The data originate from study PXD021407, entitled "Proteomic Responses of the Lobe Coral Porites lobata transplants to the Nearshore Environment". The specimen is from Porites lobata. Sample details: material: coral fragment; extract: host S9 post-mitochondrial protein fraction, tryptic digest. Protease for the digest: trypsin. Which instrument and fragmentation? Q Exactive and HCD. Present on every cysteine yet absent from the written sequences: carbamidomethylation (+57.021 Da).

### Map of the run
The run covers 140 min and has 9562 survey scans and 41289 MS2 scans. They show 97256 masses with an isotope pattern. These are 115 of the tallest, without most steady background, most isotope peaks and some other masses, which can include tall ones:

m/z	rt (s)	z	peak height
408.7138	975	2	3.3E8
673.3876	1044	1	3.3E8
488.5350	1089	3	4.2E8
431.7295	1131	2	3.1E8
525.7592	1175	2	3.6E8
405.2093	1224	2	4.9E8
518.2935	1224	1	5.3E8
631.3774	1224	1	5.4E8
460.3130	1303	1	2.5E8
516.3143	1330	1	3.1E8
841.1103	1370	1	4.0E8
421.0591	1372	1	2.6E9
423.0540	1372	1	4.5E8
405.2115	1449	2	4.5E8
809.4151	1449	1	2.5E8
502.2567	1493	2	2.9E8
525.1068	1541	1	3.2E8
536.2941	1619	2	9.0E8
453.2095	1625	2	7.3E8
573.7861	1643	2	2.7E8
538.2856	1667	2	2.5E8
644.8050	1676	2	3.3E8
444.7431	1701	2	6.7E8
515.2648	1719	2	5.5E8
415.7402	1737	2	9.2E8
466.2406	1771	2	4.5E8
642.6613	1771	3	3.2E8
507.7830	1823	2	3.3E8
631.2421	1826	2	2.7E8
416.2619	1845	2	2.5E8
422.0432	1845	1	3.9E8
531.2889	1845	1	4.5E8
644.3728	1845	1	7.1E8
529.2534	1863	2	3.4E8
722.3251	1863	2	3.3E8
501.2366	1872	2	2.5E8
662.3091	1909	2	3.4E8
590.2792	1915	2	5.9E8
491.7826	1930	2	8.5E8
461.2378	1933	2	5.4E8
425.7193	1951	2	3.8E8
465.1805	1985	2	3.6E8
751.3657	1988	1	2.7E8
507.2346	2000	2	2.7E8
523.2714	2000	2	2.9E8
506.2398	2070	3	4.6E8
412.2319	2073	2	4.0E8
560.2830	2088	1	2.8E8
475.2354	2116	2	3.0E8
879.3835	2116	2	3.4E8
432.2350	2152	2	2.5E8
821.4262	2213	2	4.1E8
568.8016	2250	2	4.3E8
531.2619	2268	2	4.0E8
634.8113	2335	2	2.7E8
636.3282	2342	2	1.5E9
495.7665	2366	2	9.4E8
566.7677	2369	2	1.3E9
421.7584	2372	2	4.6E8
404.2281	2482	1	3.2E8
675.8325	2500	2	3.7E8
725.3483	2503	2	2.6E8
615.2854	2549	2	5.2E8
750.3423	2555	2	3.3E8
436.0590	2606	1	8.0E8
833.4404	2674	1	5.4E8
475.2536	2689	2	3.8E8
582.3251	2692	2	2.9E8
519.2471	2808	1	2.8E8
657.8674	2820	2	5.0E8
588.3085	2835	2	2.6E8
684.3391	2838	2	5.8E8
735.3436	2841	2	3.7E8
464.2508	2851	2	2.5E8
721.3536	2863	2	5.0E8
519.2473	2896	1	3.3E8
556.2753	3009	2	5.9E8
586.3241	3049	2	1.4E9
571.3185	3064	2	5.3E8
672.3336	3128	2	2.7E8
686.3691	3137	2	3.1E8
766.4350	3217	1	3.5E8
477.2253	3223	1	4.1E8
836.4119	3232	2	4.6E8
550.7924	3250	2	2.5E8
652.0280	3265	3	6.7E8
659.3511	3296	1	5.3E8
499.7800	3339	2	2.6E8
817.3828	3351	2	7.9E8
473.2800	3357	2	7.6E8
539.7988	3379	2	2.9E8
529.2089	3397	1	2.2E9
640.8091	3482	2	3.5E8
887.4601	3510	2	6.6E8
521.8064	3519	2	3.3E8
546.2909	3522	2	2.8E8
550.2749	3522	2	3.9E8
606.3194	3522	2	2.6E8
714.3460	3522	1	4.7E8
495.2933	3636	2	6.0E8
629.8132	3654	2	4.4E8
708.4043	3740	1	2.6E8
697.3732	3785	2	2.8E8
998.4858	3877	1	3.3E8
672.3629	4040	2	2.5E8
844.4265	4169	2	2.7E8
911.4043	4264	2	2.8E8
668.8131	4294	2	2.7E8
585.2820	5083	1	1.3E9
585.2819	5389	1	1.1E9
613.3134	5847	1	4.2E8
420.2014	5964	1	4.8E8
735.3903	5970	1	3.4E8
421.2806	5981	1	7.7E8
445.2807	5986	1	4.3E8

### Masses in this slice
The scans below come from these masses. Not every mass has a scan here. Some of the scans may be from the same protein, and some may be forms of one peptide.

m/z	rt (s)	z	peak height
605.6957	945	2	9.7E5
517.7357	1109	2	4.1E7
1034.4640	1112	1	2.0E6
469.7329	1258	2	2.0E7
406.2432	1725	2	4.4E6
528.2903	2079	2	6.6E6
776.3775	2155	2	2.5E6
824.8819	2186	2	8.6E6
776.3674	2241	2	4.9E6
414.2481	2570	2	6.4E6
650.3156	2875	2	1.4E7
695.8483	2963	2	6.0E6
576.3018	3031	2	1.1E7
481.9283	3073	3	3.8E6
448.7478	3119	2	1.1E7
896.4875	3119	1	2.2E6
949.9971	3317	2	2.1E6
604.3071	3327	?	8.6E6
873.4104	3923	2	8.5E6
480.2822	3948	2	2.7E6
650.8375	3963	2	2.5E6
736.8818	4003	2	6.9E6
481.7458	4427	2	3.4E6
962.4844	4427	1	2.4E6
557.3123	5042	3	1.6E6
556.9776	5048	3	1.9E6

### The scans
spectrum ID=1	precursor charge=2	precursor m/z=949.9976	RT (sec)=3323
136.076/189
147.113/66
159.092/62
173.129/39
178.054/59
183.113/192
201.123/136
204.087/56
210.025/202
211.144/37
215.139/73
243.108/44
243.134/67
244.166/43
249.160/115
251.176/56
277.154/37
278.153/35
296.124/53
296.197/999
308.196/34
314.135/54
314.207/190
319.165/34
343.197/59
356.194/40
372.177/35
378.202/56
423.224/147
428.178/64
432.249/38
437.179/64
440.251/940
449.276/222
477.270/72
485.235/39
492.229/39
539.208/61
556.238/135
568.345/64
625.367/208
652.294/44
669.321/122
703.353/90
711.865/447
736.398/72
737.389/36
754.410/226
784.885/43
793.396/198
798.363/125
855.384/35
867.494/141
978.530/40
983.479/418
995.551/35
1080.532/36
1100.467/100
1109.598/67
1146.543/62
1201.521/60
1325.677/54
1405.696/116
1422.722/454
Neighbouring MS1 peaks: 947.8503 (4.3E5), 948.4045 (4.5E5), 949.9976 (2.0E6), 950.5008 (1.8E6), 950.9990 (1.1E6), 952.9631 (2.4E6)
Peptide call: VTLYPSENQIEGKPPLN, 0.99
Protein: Glycine--tRNA ligase (PLOB_00013462, A0ABN8R6M3)
Identified fragments: 136.076 (imm Y), 173.129 (a2), 183.113 (b2-H2O), 201.123 (b2), 211.144 (internal PL), 215.139 (internal TL), 243.108 (internal NQ), 243.134 (internal IE), 249.160 (internal LY-CO), 277.154 (internal LY), 296.124 (internal PSE-H2O), 296.197 (b3-H2O), 308.196 (internal PPL), 314.135 (internal PSE), 314.207 (b3), 343.197 (y3), 356.194 (internal NQI), 378.202 (internal TLY), 423.224 (y4-NH3), 428.178 (internal PSEN), 440.251 (y4), 449.276 (a4), 477.270 (b4), 485.235 (internal ENQI), 556.238 (internal PSENQ), 568.345 (y5), 625.367 (y6), 669.321 (internal PSENQI), 703.353 (y13-NH3 2+), 711.865 (y13 2+), 736.398 (y7-H2O), 737.389 (y7-NH3), 754.410 (y7), 784.885 (y14-NH3 2+), 793.396 (y14 2+), 867.494 (y8), 978.530 (y9-NH3), 995.551 (y9), 1109.598 (y10), 1325.677 (y12), 1405.696 (y13-NH3), 1422.722 (y13)

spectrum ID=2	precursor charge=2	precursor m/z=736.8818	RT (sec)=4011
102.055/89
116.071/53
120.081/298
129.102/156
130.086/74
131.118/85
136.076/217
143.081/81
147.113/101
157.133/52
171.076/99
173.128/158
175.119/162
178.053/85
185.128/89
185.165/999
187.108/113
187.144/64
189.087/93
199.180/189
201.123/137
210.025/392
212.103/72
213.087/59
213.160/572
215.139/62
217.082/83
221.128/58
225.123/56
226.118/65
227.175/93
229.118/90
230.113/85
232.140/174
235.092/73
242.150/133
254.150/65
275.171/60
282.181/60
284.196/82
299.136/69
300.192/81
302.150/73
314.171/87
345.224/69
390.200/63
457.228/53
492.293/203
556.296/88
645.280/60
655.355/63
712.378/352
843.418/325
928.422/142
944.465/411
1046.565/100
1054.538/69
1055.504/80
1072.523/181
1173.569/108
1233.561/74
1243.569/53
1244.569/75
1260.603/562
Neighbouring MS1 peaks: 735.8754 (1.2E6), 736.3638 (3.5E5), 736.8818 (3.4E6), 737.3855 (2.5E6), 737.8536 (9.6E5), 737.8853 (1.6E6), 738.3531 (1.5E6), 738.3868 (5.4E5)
Peptide call: IVSTQTMGYFLGR, 0.99
Protein: Glycine--tRNA ligase (PLOB_00013462, A0ABN8R6M3)
Identified fragments: 120.081 (imm F), 136.076 (imm Y), 171.076 (internal ST-H2O), 175.119 (y1), 185.165 (a2), 187.108 (internal VS), 189.087 (internal ST), 212.103 (internal TQ-H2O), 213.160 (b2), 230.113 (internal TQ), 232.140 (y2), 282.181 (b3-H2O), 300.192 (b3), 345.224 (y3), 492.293 (y4), 655.355 (y5), 712.378 (y6), 843.418 (y7), 944.465 (y8), 1055.504 (y9-NH3), 1072.523 (y9), 1173.569 (y10), 1243.569 (y11-NH3), 1244.569 (y11-NH3 isotope), 1260.603 (y11)

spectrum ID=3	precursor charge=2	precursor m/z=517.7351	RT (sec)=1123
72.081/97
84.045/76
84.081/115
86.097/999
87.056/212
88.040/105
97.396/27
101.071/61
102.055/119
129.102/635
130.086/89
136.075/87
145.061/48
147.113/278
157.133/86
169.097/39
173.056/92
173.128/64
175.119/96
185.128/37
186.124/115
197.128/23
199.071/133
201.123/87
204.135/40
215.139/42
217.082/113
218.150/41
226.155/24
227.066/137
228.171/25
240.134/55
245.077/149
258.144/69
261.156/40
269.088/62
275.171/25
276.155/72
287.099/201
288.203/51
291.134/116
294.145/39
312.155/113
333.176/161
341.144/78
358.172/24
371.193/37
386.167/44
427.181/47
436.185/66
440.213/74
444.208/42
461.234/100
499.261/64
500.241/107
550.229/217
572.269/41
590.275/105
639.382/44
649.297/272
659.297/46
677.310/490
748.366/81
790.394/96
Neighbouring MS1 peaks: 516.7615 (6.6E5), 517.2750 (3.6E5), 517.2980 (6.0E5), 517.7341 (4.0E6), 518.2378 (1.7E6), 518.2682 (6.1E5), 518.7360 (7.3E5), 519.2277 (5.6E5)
Peptide call: DGNVVNCEK, 0.99
Protein: Uncharacterized protein (PLOB_00041421, A0ABN8PDY9)
Identified fragments: 72.081 (imm V), 84.045 (imm E-H2O), 84.081 (imm K-NH3), 87.056 (imm N), 88.040 (a1), 102.055 (imm E), 129.102 (y1-H2O), 130.086 (y1-NH3), 145.061 (a2), 147.113 (y1), 173.056 (b2), 258.144 (y2-H2O), 269.088 (b3-H2O), 276.155 (y2), 287.099 (b3), 358.172 (a4), 386.167 (b4), 436.185 (y3), 550.229 (y4), 649.297 (y5), 748.366 (y6)

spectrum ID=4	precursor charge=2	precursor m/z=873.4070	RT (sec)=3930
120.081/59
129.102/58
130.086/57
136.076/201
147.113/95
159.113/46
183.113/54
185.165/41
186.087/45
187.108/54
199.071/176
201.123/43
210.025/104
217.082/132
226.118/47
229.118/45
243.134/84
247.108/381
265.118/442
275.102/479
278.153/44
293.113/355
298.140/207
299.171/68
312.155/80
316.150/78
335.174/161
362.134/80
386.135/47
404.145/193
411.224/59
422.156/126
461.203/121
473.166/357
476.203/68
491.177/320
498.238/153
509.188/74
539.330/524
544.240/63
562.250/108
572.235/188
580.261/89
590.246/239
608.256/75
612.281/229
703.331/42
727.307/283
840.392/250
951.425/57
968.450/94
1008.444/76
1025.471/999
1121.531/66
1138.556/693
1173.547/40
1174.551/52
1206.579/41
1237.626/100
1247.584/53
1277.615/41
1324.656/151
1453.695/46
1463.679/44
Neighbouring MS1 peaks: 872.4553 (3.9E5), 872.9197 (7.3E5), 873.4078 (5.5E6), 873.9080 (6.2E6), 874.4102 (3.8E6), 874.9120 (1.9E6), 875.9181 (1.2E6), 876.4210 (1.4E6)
Peptide call: EYESVIGQIDNYGMK, 0.99
Protein: Glycine--tRNA ligase (PLOB_00013462, A0ABN8R6M3)
Identified fragments: 129.102 (y1-H2O), 130.086 (y1-NH3), 136.076 (imm Y), 147.113 (y1), 159.113 (internal SV-CO), 186.087 (internal GQ), 187.108 (internal SV), 199.071 (internal ES-H2O), 201.123 (internal ID-CO), 217.082 (internal ES), 229.118 (internal ID), 265.118 (a2), 275.102 (b2-H2O), 278.153 (y2), 293.113 (b2), 298.140 (internal ESV-H2O), 299.171 (internal IGQ), 316.150 (internal ESV), 335.174 (y3), 404.145 (b3-H2O), 422.156 (b3), 491.177 (b4-H2O), 498.238 (y4), 509.188 (b4), 580.261 (a5), 590.246 (b5-H2O), 608.256 (b5), 612.281 (y5), 703.331 (b6-H2O), 727.307 (y6), 840.392 (y7), 951.425 (y8-NH3), 968.450 (y8), 1008.444 (y9-NH3), 1025.471 (y9), 1121.531 (y10-NH3), 1138.556 (y10), 1237.626 (y11), 1324.656 (y12), 1453.695 (y13)

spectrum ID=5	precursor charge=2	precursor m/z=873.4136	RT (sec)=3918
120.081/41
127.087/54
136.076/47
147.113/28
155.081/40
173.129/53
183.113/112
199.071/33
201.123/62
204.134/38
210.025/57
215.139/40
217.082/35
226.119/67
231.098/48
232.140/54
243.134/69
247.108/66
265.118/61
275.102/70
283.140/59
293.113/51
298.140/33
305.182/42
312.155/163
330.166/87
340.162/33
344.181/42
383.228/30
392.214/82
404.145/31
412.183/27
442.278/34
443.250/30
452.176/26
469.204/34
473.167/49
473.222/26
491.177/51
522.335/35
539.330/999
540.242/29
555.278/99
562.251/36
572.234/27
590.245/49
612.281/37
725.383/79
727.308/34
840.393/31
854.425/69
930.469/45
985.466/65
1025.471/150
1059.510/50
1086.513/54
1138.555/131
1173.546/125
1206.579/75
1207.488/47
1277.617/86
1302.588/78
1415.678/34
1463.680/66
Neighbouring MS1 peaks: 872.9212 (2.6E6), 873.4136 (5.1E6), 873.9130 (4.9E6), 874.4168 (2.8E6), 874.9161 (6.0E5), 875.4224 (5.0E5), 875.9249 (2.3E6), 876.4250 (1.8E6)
Same precursor as scan 4 and at about the same time. The peaks in common include that scan's b2, y1, y5, y6, y7, y9 and y10.
Peptide call: EYESVIGQIDNYGMK, 0.90
Protein: Glycine--tRNA ligase (PLOB_00013462, A0ABN8R6M3)
Identified fragments: 136.076 (imm Y), 147.113 (y1), 265.118 (a2), 275.102 (b2-H2O), 293.113 (b2), 404.145 (b3-H2O), 412.183 (y7-NH3 2+), 491.177 (b4-H2O), 590.245 (b5-H2O), 612.281 (y5), 727.308 (y6), 840.393 (y7), 1025.471 (y9), 1138.555 (y10)

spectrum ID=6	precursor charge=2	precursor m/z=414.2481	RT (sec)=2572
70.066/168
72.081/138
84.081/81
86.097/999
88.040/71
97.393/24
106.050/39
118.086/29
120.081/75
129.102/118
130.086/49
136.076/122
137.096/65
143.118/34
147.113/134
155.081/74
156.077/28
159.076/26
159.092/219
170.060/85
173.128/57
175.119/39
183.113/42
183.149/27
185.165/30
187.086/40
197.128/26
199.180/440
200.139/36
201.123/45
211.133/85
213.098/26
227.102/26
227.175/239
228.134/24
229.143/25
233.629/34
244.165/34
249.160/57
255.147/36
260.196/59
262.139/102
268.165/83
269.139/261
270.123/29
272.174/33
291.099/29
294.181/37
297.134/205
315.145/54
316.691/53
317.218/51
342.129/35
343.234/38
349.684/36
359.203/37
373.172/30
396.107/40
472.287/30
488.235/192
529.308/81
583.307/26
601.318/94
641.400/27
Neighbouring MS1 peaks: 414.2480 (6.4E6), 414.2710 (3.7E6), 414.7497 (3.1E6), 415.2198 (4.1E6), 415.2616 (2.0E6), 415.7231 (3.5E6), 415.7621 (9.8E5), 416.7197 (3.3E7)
Peptide call: LLLPEDK, 0.85; something unlisted, 0.15
Protein: Uncharacterized protein (PLOB_00038654, A0ABN8P7I4)
Identified fragments: 70.066 (imm P), 84.081 (imm K-NH3), 86.097 (imm L/I), 88.040 (imm D), 129.102 (y1-H2O), 130.086 (y1-NH3), 147.113 (y1), 199.180 (a2), 227.102 (internal PE), 227.175 (b2), 262.139 (y2), 342.129 (internal PED), 373.172 (y3-H2O), 488.235 (y4), 583.307 (y5-H2O), 601.318 (y5)

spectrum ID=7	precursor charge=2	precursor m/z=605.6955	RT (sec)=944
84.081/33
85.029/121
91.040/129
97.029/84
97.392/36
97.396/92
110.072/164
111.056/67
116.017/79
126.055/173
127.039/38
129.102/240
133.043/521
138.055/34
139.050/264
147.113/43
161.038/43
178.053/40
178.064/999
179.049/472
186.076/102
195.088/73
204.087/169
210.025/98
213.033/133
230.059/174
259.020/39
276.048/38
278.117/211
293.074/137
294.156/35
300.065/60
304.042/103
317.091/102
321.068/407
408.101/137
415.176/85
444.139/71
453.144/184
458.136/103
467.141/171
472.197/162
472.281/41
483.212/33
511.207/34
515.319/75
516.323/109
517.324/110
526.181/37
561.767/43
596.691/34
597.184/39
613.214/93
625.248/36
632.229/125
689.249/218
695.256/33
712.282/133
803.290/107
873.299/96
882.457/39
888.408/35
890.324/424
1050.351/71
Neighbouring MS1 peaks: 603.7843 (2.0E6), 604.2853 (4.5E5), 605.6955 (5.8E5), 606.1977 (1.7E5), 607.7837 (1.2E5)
Peptide call: CCSNGCGHVC, 0.99
Protein: Uncharacterized protein (PLOB_00041421, A0ABN8PDY9)
Identified fragments: 110.072 (imm H), 133.043 (a1), 161.038 (y1-H2O), 179.049 (y1), 195.088 (internal GH), 278.117 (y2), 293.074 (a2), 294.156 (internal GHV), 321.068 (b2), 408.101 (b3), 415.176 (y3), 458.136 (b8-H2O 2+), 467.141 (b8 2+), 472.197 (y4), 596.691 (prec-H2O 2+), 597.184 (prec-NH3 2+), 632.229 (y5), 689.249 (y6), 803.290 (y7), 873.299 (y8-NH3), 890.324 (y8), 1050.351 (y9)

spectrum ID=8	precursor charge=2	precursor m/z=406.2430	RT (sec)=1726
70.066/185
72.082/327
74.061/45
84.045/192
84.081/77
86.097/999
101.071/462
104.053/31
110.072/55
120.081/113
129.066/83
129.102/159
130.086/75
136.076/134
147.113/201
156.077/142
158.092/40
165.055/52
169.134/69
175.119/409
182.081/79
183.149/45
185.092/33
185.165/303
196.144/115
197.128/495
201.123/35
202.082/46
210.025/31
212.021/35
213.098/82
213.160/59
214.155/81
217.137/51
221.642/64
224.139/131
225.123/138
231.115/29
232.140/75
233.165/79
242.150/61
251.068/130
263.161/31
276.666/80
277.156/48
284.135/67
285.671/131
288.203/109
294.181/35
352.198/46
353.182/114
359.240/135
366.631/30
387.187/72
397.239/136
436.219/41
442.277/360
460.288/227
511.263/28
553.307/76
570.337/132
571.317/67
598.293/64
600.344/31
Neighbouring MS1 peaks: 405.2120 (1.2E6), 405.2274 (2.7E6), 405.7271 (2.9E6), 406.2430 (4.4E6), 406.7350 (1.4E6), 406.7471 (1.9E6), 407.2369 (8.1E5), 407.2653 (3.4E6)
Peptide call: QLQPIGR, 0.85; something unlisted, 0.15
Protein: Uncharacterized protein (PLOB_00041421, A0ABN8PDY9)
Identified fragments: 70.066 (imm P), 84.045 (imm Q-NH3), 86.097 (imm L/I), 101.071 (a1), 158.092 (y1-NH3), 175.119 (y1), 214.155 (a2), 221.642 (y4 2+), 224.139 (b2-H2O), 225.123 (b2-NH3), 232.140 (y2), 242.150 (b2), 277.156 (y5-NH3 2+), 285.671 (y5 2+), 352.198 (b3-H2O), 353.182 (b3-NH3), 397.239 (prec-H2O 2+), 442.277 (y4), 553.307 (y5-NH3), 570.337 (y5)

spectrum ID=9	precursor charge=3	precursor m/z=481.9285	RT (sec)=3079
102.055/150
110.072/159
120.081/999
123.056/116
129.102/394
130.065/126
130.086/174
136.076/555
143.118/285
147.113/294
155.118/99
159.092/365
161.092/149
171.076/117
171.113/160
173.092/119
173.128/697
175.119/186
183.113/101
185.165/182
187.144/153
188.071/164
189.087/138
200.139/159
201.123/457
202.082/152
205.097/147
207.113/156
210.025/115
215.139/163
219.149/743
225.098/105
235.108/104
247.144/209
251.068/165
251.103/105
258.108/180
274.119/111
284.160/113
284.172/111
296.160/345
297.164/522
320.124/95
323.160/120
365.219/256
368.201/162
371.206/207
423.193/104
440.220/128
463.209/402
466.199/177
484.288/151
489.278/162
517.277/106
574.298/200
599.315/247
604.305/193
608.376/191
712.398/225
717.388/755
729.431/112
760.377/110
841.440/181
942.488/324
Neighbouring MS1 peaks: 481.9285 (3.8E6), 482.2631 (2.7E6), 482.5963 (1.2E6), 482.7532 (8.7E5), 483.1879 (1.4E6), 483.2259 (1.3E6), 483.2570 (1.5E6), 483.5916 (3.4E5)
Peptide call: LSTSLTELDISHK, 0.99
Protein: Glycine--tRNA ligase (PLOB_00013462, A0ABN8R6M3)
Identified fragments: 102.055 (imm E), 110.072 (imm H), 129.102 (y1-H2O), 130.086 (y1-NH3), 147.113 (y1), 173.128 (a2), 183.113 (b2-H2O), 201.123 (b2), 284.160 (b3-H2O), 284.172 (y2), 371.206 (y3), 484.288 (y4), 599.315 (y5), 712.398 (y6), 841.440 (y7), 942.488 (y8)

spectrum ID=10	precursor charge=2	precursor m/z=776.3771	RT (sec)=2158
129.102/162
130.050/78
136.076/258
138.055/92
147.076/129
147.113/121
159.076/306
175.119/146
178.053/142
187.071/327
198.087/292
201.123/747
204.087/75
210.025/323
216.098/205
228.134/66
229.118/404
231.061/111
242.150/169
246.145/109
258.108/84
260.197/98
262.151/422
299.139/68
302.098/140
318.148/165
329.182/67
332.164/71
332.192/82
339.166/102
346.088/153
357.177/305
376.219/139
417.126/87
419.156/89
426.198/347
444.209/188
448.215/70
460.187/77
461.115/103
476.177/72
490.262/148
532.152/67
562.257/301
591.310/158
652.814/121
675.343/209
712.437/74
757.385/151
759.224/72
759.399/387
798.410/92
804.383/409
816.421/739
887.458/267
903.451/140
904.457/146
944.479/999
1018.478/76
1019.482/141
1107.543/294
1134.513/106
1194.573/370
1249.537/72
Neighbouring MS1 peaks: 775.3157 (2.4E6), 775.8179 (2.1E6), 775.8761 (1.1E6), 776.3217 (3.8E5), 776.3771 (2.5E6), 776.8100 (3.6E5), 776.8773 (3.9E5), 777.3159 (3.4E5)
Peptide call: DLQSYGAGPATNGTAK with an M+1 precursor, 0.99
Protein: Elongation factor 1-beta (PLOB_00012281, A0ABN8QYQ3)
Identified fragments: 129.102 (y1-H2O), 136.076 (imm Y), 147.113 (y1), 159.076 (internal GT), 198.087 (internal QS-H2O), 201.123 (a2), 216.098 (internal QS), 229.118 (b2), 242.150 (internal LQ), 329.182 (a3), 339.166 (b3-H2O), 357.177 (b3), 376.219 (y4), 426.198 (b4-H2O), 444.209 (b4), 490.262 (y5), 591.310 (y6), 652.814 (y14-H2O 2+), 759.399 (y8), 798.410 (y9-H2O), 816.421 (y9), 887.458 (y10), 944.479 (y11), 1107.543 (y12), 1194.573 (y13)

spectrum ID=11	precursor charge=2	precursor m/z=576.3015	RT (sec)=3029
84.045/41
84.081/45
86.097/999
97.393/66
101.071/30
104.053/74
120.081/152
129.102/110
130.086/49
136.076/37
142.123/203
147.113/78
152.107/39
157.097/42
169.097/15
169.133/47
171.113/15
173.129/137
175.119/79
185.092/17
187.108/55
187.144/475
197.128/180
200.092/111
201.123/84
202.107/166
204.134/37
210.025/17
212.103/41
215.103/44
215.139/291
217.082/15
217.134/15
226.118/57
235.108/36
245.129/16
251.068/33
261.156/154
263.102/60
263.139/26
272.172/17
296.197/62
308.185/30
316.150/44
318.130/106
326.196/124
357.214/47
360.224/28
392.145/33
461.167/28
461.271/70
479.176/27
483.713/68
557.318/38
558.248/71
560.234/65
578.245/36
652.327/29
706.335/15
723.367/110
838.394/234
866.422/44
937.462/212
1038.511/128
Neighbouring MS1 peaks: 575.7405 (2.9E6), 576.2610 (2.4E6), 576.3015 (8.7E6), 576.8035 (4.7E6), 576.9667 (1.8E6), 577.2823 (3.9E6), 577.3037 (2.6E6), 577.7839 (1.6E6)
Peptide call: ITVDFDTVNK, 0.99
Protein: Glycine--tRNA ligase (PLOB_00013462, A0ABN8R6M3)
Identified fragments: 84.081 (imm K-NH3), 86.097 (imm L/I), 120.081 (imm F), 129.102 (y1-H2O), 130.086 (y1-NH3), 147.113 (y1), 173.129 (internal TV-CO), 187.108 (internal VD-CO), 187.144 (a2), 197.128 (b2-H2O), 201.123 (internal TV), 215.103 (internal VD), 215.139 (b2), 217.082 (internal DT), 235.108 (internal DF-CO), 261.156 (y2), 263.102 (internal DF), 296.197 (b3-H2O), 316.150 (internal TVD), 360.224 (y3), 461.271 (y4), 479.176 (internal DFDT), 706.335 (y6-NH3), 723.367 (y6), 838.394 (y7), 937.462 (y8), 1038.511 (y9)

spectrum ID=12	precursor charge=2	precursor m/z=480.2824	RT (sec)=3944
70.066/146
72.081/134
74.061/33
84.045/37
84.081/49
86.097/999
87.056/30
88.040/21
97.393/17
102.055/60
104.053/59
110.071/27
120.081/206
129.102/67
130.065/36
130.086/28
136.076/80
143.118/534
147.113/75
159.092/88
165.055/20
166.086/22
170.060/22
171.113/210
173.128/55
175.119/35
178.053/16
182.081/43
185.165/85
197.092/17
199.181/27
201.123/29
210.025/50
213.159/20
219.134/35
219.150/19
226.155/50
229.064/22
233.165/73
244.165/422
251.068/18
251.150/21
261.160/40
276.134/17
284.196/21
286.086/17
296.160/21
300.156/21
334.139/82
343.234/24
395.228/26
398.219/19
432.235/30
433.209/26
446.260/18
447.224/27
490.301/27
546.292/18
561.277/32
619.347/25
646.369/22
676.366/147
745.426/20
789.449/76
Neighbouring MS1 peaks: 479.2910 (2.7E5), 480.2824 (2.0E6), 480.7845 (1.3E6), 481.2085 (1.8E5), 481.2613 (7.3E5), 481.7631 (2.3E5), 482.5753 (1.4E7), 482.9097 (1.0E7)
Peptide call: GLLGEFVPK, 0.99
Protein: Uncharacterized protein (PLOB_00041421, A0ABN8PDY9)
Identified fragments: 70.066 (imm P), 72.081 (imm V), 84.045 (imm E-H2O), 84.081 (imm K-NH3), 86.097 (imm L/I), 102.055 (imm E), 120.081 (imm F), 129.102 (y1-H2O), 130.086 (y1-NH3), 143.118 (a2), 147.113 (y1), 171.113 (b2), 226.155 (y2-H2O), 244.165 (y2), 284.196 (b3), 300.156 (internal LGE), 334.139 (internal GEF), 343.234 (y3), 395.228 (y7 2+), 433.209 (internal GEFV), 447.224 (internal LGEF), 490.301 (y4), 619.347 (y5), 676.366 (y6), 789.449 (y7)

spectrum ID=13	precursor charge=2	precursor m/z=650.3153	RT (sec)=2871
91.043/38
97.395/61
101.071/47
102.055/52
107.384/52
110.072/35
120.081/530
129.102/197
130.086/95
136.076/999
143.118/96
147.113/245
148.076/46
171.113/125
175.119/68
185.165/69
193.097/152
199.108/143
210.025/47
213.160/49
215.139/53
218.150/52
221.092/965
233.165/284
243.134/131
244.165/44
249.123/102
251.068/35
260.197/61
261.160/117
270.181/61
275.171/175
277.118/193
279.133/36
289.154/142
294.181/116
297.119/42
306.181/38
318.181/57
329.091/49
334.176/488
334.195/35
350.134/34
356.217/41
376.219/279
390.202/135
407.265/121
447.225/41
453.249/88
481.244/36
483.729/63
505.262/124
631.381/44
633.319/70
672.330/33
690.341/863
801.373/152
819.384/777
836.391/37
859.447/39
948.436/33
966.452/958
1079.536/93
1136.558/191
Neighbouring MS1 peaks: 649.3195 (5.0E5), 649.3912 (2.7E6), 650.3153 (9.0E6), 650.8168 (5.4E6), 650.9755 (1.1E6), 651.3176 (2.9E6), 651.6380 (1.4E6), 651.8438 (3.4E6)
Peptide call: YGLFEGQETGAK, 0.99
Protein: Glycine--tRNA ligase (PLOB_00013462, A0ABN8R6M3)
Identified fragments: 101.071 (imm Q), 102.055 (imm E), 120.081 (imm F), 129.102 (y1-H2O), 130.086 (y1-NH3), 136.076 (imm Y), 143.118 (internal GL-CO), 147.113 (y1), 171.113 (internal GL), 193.097 (a2), 218.150 (y2), 221.092 (b2), 233.165 (internal LF-CO), 249.123 (internal FE-CO), 261.160 (internal LF), 275.171 (y3), 277.118 (internal FE), 306.181 (a3), 318.181 (internal GLF), 334.176 (b3), 376.219 (y4), 390.202 (internal LFE), 447.225 (internal GLFE), 453.249 (a4), 481.244 (b4), 483.729 (y9 2+), 505.262 (y5), 633.319 (y6), 672.330 (y7-H2O), 690.341 (y7), 801.373 (y8-H2O), 819.384 (y8), 948.436 (y9-H2O), 966.452 (y9), 1079.536 (y10), 1136.558 (y11)

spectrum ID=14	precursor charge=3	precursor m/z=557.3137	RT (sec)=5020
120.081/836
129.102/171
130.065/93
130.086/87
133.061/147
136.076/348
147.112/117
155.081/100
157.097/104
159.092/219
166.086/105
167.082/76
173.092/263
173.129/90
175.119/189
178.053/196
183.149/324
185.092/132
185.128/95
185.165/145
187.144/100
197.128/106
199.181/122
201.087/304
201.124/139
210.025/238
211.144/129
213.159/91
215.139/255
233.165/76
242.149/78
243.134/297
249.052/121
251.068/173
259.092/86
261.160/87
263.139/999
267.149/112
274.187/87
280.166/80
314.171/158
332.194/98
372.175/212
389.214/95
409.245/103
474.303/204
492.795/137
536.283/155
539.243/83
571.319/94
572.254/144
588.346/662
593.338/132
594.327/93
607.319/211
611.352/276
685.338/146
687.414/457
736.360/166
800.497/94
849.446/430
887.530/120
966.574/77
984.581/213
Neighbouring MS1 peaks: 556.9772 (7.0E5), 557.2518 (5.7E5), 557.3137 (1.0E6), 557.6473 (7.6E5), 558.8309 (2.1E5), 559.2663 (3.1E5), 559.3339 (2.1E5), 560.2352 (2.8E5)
Peptide call: AEIEELPSIVNSLVR with an M+1 precursor, 0.99
Protein: Glycine--tRNA ligase (PLOB_00013462, A0ABN8R6M3)
Identified fragments: 173.092 (a2), 175.119 (y1), 201.087 (b2), 274.187 (y2), 314.171 (b3), 372.175 (internal EIE), 474.303 (y4), 492.795 (y9 2+), 571.319 (y5-NH3), 572.254 (b5), 588.346 (y5), 685.338 (b6), 687.414 (y6), 800.497 (y7), 887.530 (y8), 966.574 (y9-H2O), 984.581 (y9)

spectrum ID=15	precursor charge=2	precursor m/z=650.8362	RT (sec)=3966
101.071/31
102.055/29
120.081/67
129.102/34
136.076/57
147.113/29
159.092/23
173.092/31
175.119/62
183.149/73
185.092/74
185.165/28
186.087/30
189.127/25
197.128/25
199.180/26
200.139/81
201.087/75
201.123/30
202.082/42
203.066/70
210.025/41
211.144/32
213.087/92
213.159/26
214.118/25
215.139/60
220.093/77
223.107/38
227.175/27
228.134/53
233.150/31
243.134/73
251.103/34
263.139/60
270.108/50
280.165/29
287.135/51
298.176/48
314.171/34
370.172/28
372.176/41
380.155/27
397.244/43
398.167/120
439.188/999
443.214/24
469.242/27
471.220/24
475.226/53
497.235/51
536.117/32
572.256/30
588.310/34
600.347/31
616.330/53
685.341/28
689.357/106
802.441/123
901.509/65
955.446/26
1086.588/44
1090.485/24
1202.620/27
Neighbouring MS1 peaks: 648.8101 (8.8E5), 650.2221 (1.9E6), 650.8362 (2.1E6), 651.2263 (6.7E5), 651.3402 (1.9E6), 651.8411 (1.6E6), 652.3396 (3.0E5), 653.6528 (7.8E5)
Peptide call: AEIEELPSIVNS, 0.85; something unlisted, 0.15
Protein: Glycine--tRNA ligase (PLOB_00013462, A0ABN8R6M3)
Identified fragments: 102.055 (imm E), 173.092 (a2), 201.087 (b2), 202.082 (y2-H2O), 203.066 (y2-NH3), 220.093 (y2), 314.171 (b3), 443.214 (b4), 572.256 (b5), 616.330 (y6), 685.341 (b6)

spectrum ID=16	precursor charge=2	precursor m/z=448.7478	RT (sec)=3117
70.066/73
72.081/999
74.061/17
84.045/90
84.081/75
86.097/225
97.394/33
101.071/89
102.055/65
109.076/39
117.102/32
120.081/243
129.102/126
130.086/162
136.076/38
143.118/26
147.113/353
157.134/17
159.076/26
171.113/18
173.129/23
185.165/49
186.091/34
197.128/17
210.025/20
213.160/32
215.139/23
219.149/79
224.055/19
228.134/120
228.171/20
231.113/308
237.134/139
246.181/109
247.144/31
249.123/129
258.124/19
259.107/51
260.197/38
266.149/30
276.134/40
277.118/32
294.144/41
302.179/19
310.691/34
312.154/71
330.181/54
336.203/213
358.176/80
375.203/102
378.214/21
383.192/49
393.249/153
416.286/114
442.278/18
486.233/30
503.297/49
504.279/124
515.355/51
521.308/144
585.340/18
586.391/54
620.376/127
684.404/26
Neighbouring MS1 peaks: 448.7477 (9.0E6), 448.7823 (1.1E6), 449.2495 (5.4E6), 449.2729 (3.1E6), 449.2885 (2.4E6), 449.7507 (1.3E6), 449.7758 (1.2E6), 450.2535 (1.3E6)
Peptide call: EFVQFVK, 0.90
Protein: Glycine--tRNA ligase (PLOB_00013462, A0ABN8R6M3)
Identified fragments: 72.081 (imm V), 84.045 (imm E-H2O), 84.081 (imm K-NH3), 101.071 (imm Q), 102.055 (a1), 120.081 (imm F), 129.102 (y1-H2O), 130.086 (y1-NH3), 147.113 (y1), 219.149 (internal FV-CO), 228.134 (internal VQ), 228.171 (y2-H2O), 246.181 (y2), 247.144 (internal FV), 249.123 (a2), 259.107 (b2-H2O), 276.134 (internal QF), 277.118 (b2), 302.179 (y5-NH3 2+), 310.691 (y5 2+), 358.176 (b3-H2O), 375.203 (internal FVQ), 393.249 (y3), 486.233 (b4-H2O), 503.297 (y4-H2O), 504.279 (y4-NH3), 521.308 (y4), 620.376 (y5)

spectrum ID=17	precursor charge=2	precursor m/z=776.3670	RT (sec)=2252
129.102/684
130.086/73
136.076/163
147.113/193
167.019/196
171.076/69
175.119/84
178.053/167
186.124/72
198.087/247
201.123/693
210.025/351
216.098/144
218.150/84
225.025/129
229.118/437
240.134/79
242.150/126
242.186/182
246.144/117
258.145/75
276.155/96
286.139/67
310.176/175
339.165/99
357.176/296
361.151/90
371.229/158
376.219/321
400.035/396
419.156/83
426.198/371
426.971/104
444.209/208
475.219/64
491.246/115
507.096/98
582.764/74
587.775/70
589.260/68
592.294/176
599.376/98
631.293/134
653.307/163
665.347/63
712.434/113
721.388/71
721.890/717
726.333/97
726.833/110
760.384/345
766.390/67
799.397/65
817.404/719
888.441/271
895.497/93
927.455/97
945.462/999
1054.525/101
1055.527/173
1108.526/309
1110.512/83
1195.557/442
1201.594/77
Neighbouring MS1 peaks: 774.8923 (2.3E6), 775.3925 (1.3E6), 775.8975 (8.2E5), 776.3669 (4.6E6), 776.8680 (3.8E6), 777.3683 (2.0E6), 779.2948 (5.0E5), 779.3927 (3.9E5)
Peptide call: DLQSYGAGPATN[+0.9840]GTAK, 0.99
Protein: Elongation factor 1-beta (PLOB_00012281, A0ABN8QYQ3)
Identified fragments: 129.102 (y1-H2O), 130.086 (y1-NH3), 136.076 (imm Y), 147.113 (y1), 198.087 (internal QS-H2O), 201.123 (a2), 216.098 (internal QS), 218.150 (y2), 229.118 (b2), 242.150 (internal LQ), 339.165 (b3-H2O), 357.176 (b3), 376.219 (y4), 426.198 (b4-H2O), 444.209 (b4), 491.246 (y5), 589.260 (b5-H2O), 592.294 (y6), 653.307 (y14-H2O 2+), 760.384 (y8), 799.397 (y9-H2O), 817.404 (y9), 888.441 (y10), 927.455 (y11-H2O), 945.462 (y11), 1108.526 (y12), 1195.557 (y13)

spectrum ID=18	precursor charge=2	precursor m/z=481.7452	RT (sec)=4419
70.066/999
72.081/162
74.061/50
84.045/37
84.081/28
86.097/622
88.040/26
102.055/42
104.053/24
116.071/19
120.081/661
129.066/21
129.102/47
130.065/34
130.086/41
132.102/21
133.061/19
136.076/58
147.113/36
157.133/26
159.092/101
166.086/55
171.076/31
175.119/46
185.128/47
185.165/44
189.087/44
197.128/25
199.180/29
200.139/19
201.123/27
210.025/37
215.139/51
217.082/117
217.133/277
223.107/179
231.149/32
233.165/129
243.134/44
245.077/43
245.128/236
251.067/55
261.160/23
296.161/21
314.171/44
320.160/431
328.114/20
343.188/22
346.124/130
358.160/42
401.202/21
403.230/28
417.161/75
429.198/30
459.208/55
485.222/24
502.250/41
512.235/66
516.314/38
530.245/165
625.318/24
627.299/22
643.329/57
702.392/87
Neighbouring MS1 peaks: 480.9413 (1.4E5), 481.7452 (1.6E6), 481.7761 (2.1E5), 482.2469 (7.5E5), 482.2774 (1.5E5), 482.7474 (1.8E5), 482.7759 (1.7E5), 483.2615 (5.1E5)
Peptide call: TDEIAIPFG, 0.99
Protein: Glycine--tRNA ligase (PLOB_00013462, A0ABN8R6M3)
Identified fragments: 70.066 (imm P), 74.061 (a1), 84.045 (imm E-H2O), 86.097 (imm L/I), 88.040 (imm D), 102.055 (imm E), 120.081 (imm F), 157.133 (internal IA-CO), 185.128 (internal IA), 189.087 (a2), 215.139 (internal EI-CO), 217.082 (b2), 217.133 (internal PF-CO), 223.107 (y2), 243.134 (internal EI), 245.077 (internal DE), 245.128 (internal PF), 296.161 (internal EIA-H2O), 314.171 (internal EIA), 320.160 (y3), 328.114 (b3-H2O), 346.124 (b3), 358.160 (internal DEI), 429.198 (internal DEIA), 459.208 (b4), 502.250 (a5), 512.235 (b5-H2O), 530.245 (b5), 625.318 (b6-H2O), 643.329 (b6)

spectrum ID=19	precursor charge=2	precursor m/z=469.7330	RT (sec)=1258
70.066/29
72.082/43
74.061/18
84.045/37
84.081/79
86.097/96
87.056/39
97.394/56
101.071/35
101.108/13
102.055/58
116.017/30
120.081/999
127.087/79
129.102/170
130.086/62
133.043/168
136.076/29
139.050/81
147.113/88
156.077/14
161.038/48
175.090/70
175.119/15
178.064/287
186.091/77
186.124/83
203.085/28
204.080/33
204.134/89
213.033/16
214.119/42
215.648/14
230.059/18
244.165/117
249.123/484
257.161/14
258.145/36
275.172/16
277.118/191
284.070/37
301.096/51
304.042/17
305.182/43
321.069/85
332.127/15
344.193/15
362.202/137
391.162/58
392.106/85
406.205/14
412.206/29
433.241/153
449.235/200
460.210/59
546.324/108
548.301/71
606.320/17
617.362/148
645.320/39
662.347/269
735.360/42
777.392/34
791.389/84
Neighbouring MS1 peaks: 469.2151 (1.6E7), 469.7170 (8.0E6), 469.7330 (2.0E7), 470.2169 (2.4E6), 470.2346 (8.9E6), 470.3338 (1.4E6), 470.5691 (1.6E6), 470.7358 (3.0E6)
Peptide call: FENVSSQK, 0.99
Protein: Glycine--tRNA ligase (PLOB_00013462, A0ABN8R6M3)
Identified fragments: 72.082 (imm V), 84.045 (imm E-H2O), 84.081 (imm K-NH3), 87.056 (imm N), 101.071 (imm Q), 101.108 (imm K), 102.055 (imm E), 120.081 (imm F), 129.102 (y1-H2O), 130.086 (y1-NH3), 147.113 (y1), 186.124 (internal NV-CO), 214.119 (internal NV), 249.123 (a2), 257.161 (y2-H2O), 258.145 (y2-NH3), 275.172 (y2), 277.118 (b2), 344.193 (y3-H2O), 362.202 (y3), 391.162 (b3), 449.235 (y4), 548.301 (y5), 645.320 (y6-NH3), 662.347 (y6), 791.389 (y7)

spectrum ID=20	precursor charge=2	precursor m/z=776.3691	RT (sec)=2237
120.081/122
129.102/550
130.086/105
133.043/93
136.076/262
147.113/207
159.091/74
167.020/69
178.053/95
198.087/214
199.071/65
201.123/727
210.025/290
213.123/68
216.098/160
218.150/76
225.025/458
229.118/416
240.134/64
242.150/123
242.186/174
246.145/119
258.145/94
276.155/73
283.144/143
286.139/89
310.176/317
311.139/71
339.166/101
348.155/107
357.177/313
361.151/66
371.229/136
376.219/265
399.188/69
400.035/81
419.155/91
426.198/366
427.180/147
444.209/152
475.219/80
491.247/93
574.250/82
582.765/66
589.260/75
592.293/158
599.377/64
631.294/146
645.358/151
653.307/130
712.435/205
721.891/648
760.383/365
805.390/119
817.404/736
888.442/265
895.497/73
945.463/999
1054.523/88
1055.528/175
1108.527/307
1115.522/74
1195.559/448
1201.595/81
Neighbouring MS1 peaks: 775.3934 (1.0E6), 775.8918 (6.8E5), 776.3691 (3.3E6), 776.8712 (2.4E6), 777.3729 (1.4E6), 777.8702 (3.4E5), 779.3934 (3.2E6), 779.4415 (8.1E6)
The same precursor as scan 17 and at about the same time. Recurring here: that scan's y5, y6, y8, y9, y10, y11, y12 and y13.
Peptide call: DLQSYGAGPATN[+0.9840]GTAK, 0.99
Protein: Elongation factor 1-beta (PLOB_00012281, A0ABN8QYQ3)
Identified fragments: 129.102 (y1-H2O), 130.086 (y1-NH3), 136.076 (imm Y), 147.113 (y1), 198.087 (internal QS-H2O), 201.123 (a2), 216.098 (internal QS), 218.150 (y2), 229.118 (b2), 242.150 (internal LQ), 339.166 (b3-H2O), 357.177 (b3), 376.219 (y4), 426.198 (b4-H2O), 427.180 (b4-NH3), 444.209 (b4), 491.247 (y5), 589.260 (b5-H2O), 592.293 (y6), 653.307 (y14-H2O 2+), 760.383 (y8), 817.404 (y9), 888.442 (y10), 945.463 (y11), 1108.527 (y12), 1195.559 (y13)

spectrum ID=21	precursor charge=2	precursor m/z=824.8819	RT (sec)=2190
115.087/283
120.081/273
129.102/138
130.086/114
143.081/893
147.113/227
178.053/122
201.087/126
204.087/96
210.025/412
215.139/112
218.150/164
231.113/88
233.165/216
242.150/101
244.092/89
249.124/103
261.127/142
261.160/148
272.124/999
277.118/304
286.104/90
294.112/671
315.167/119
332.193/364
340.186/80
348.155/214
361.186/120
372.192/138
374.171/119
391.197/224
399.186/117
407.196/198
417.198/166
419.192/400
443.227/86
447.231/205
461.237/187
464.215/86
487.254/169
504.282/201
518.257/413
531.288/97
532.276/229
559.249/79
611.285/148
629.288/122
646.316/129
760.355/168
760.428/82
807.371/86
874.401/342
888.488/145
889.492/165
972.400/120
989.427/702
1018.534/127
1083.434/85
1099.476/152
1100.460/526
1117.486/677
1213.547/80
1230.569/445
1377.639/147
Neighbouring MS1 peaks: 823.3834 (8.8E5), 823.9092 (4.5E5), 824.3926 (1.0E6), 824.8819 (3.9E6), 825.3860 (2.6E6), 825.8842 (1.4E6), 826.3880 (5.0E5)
Peptide call: AAEFLQDNNQGENAK, 0.99
Protein: CoA-binding domain-containing protein (PLOB_00015980, A0ABN8MTC1)
Identified fragments: 115.087 (a2), 120.081 (imm F), 129.102 (y1-H2O), 130.086 (y1-NH3), 143.081 (b2), 147.113 (y1), 201.087 (internal AE), 218.150 (y2), 233.165 (internal FL-CO), 242.150 (internal LQ), 244.092 (internal QD), 249.124 (internal EF-CO), 261.160 (internal FL), 272.124 (b3), 277.118 (internal EF), 315.167 (y3-NH3), 332.193 (y3), 348.155 (internal AEF), 391.197 (a4), 419.192 (b4), 443.227 (y4-H2O), 461.237 (y4), 504.282 (a5), 518.257 (y5), 532.276 (b5), 559.249 (y10 2+), 629.288 (y6-NH3), 646.316 (y6), 760.355 (y7), 874.401 (y8), 972.400 (y9-NH3), 989.427 (y9), 1099.476 (y10-H2O), 1100.460 (y10-NH3), 1117.486 (y10), 1213.547 (y11-NH3), 1230.569 (y11), 1377.639 (y12)

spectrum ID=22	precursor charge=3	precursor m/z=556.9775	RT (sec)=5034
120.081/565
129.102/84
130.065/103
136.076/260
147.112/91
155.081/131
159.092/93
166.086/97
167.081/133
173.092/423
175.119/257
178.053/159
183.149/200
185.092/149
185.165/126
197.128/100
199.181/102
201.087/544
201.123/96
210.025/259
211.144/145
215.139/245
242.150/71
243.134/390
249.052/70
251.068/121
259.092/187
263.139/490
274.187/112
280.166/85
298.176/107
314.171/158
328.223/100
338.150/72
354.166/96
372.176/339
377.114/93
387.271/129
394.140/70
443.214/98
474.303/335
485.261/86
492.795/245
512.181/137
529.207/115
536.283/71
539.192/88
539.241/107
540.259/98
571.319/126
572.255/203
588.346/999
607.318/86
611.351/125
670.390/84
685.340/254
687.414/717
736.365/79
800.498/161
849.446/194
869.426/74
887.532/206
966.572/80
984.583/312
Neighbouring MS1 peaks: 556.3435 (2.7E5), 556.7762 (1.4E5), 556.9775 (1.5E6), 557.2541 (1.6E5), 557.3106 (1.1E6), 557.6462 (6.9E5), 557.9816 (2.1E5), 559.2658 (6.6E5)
Against scan 15, the neutral mass is about 368.25 Da heavier. Shared peaks include scan 15's b2, b3, b4, b5 and b6. Moved by the same mass: scan 15's y2 to 588.346 (y5 here), y6 to 984.583 (y9 here).
Peptide call: AEIEELPSIVNSLVR, 0.99
Protein: Glycine--tRNA ligase (PLOB_00013462, A0ABN8R6M3)
Identified fragments: 167.081 (internal PS-H2O), 173.092 (a2), 175.119 (y1), 183.149 (internal LP-CO), 185.092 (internal PS), 201.087 (b2), 201.123 (internal SI), 211.144 (internal LP), 215.139 (internal EI-CO), 243.134 (internal EI), 259.092 (internal EE), 274.187 (y2), 280.166 (internal LPS-H2O), 298.176 (internal LPS), 314.171 (b3), 354.166 (internal EIE-H2O), 372.176 (internal EIE), 387.271 (y3), 443.214 (b4), 474.303 (y4), 485.261 (internal IEEL), 492.795 (y9 2+), 571.319 (y5-NH3), 572.255 (b5), 588.346 (y5), 670.390 (y6-NH3), 685.340 (b6), 687.414 (y6), 800.498 (y7), 869.426 (b8), 887.532 (y8), 966.572 (y9-H2O), 984.583 (y9)

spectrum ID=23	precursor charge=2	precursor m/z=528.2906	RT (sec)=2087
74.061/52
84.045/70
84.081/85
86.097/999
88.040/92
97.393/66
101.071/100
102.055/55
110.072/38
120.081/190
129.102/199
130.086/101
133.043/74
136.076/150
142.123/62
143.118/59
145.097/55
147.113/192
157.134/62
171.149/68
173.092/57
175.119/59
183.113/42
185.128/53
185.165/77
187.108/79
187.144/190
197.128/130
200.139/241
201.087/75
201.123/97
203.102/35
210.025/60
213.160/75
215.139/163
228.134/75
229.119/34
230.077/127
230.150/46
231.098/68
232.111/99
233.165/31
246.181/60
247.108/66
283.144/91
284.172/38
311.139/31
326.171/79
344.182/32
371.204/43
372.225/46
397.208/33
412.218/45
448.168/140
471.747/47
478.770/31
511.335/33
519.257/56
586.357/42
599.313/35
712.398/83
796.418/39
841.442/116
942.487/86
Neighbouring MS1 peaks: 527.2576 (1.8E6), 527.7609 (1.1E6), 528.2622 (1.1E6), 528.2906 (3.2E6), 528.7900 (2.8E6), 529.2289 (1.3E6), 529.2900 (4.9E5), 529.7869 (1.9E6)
Compared with scan 9, this peptide measures about 388.20 Da lighter. Shared peaks include scan 9's y1, y2, y3, y5, y6, y7 and y8.
Peptide call: LTELDISHK, 0.99
Protein: Glycine--tRNA ligase (PLOB_00013462, A0ABN8R6M3)
Identified fragments: 74.061 (imm T), 84.045 (imm E-H2O), 84.081 (imm K-NH3), 86.097 (imm L/I), 88.040 (imm D), 102.055 (imm E), 110.072 (imm H), 129.102 (y1-H2O), 130.086 (y1-NH3), 147.113 (y1), 183.113 (internal IS-H2O), 187.144 (a2), 197.128 (b2-H2O), 201.123 (internal IS), 203.102 (internal TE-CO), 215.139 (b2), 229.119 (internal LD), 231.098 (internal TE), 284.172 (y2), 326.171 (b3-H2O), 344.182 (b3), 371.204 (y3), 412.218 (y7-H2O 2+), 471.747 (y8 2+), 599.313 (y5), 712.398 (y6), 841.442 (y7), 942.487 (y8)

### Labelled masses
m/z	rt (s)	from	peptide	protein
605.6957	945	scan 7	CCSNGCGHVC	Uncharacterized protein (A0ABN8PDY9)
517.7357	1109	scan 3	DGNVVNCEK	Uncharacterized protein (A0ABN8PDY9)
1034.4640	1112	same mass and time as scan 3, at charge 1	DGNVVNCEK	Uncharacterized protein (A0ABN8PDY9)
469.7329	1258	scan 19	FENVSSQK	Glycine--tRNA ligase (A0ABN8R6M3)
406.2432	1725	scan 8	QLQPIGR	Uncharacterized protein (A0ABN8PDY9)
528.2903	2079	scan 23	LTELDISHK	Glycine--tRNA ligase (A0ABN8R6M3)
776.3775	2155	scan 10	DLQSYGAGPATNGTAK with an M+1 precursor	Elongation factor 1-beta (A0ABN8QYQ3)
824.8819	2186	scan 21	AAEFLQDNNQGENAK	CoA-binding domain-containing protein (A0ABN8MTC1)
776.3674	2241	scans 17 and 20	DLQSYGAGPATN[+0.9840]GTAK	Elongation factor 1-beta (A0ABN8QYQ3)
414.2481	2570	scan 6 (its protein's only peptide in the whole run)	LLLPEDK	Uncharacterized protein (A0ABN8P7I4) (rests on one peptide)
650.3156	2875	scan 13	YGLFEGQETGAK	Glycine--tRNA ligase (A0ABN8R6M3)
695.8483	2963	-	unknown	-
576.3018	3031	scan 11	ITVDFDTVNK	Glycine--tRNA ligase (A0ABN8R6M3)
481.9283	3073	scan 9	LSTSLTELDISHK	Glycine--tRNA ligase (A0ABN8R6M3)
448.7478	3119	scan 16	EFVQFVK	Glycine--tRNA ligase (A0ABN8R6M3)
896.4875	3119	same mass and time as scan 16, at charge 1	EFVQFVK	Glycine--tRNA ligase (A0ABN8R6M3)
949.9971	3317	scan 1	VTLYPSENQIEGKPPLN	Glycine--tRNA ligase (A0ABN8R6M3)
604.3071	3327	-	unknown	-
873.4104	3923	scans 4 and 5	EYESVIGQIDNYGMK	Glycine--tRNA ligase (A0ABN8R6M3)
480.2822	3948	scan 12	GLLGEFVPK	Uncharacterized protein (A0ABN8PDY9)
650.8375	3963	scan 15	AEIEELPSIVNS	Glycine--tRNA ligase (A0ABN8R6M3)
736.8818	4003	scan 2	IVSTQTMGYFLGR	Glycine--tRNA ligase (A0ABN8R6M3)
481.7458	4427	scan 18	TDEIAIPFG	Glycine--tRNA ligase (A0ABN8R6M3)
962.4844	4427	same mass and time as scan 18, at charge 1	TDEIAIPFG	Glycine--tRNA ligase (A0ABN8R6M3)
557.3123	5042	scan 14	AEIEELPSIVNSLVR with an M+1 precursor	Glycine--tRNA ligase (A0ABN8R6M3)
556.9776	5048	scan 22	AEIEELPSIVNSLVR	Glycine--tRNA ligase (A0ABN8R6M3)

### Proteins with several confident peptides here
- Scans 1, 2, 4, 5, 9, 11, 13, 14, 15, 16, 18, 19, 22 and 23: 12 peptides of Glycine--tRNA ligase (PLOB_00013462, A0ABN8R6M3). These scans cover residues 248-262, 375-399, 410-422, 637-643, 645-657, 672-690, 708-722 and 734-745 of its 745 residues.
- Scans 3, 7, 8 and 12: 4 peptides of Uncharacterized protein (PLOB_00041421, A0ABN8PDY9). These scans cover residues 440-448, 468-474, 644-652 and 869-878 of its 903 residues.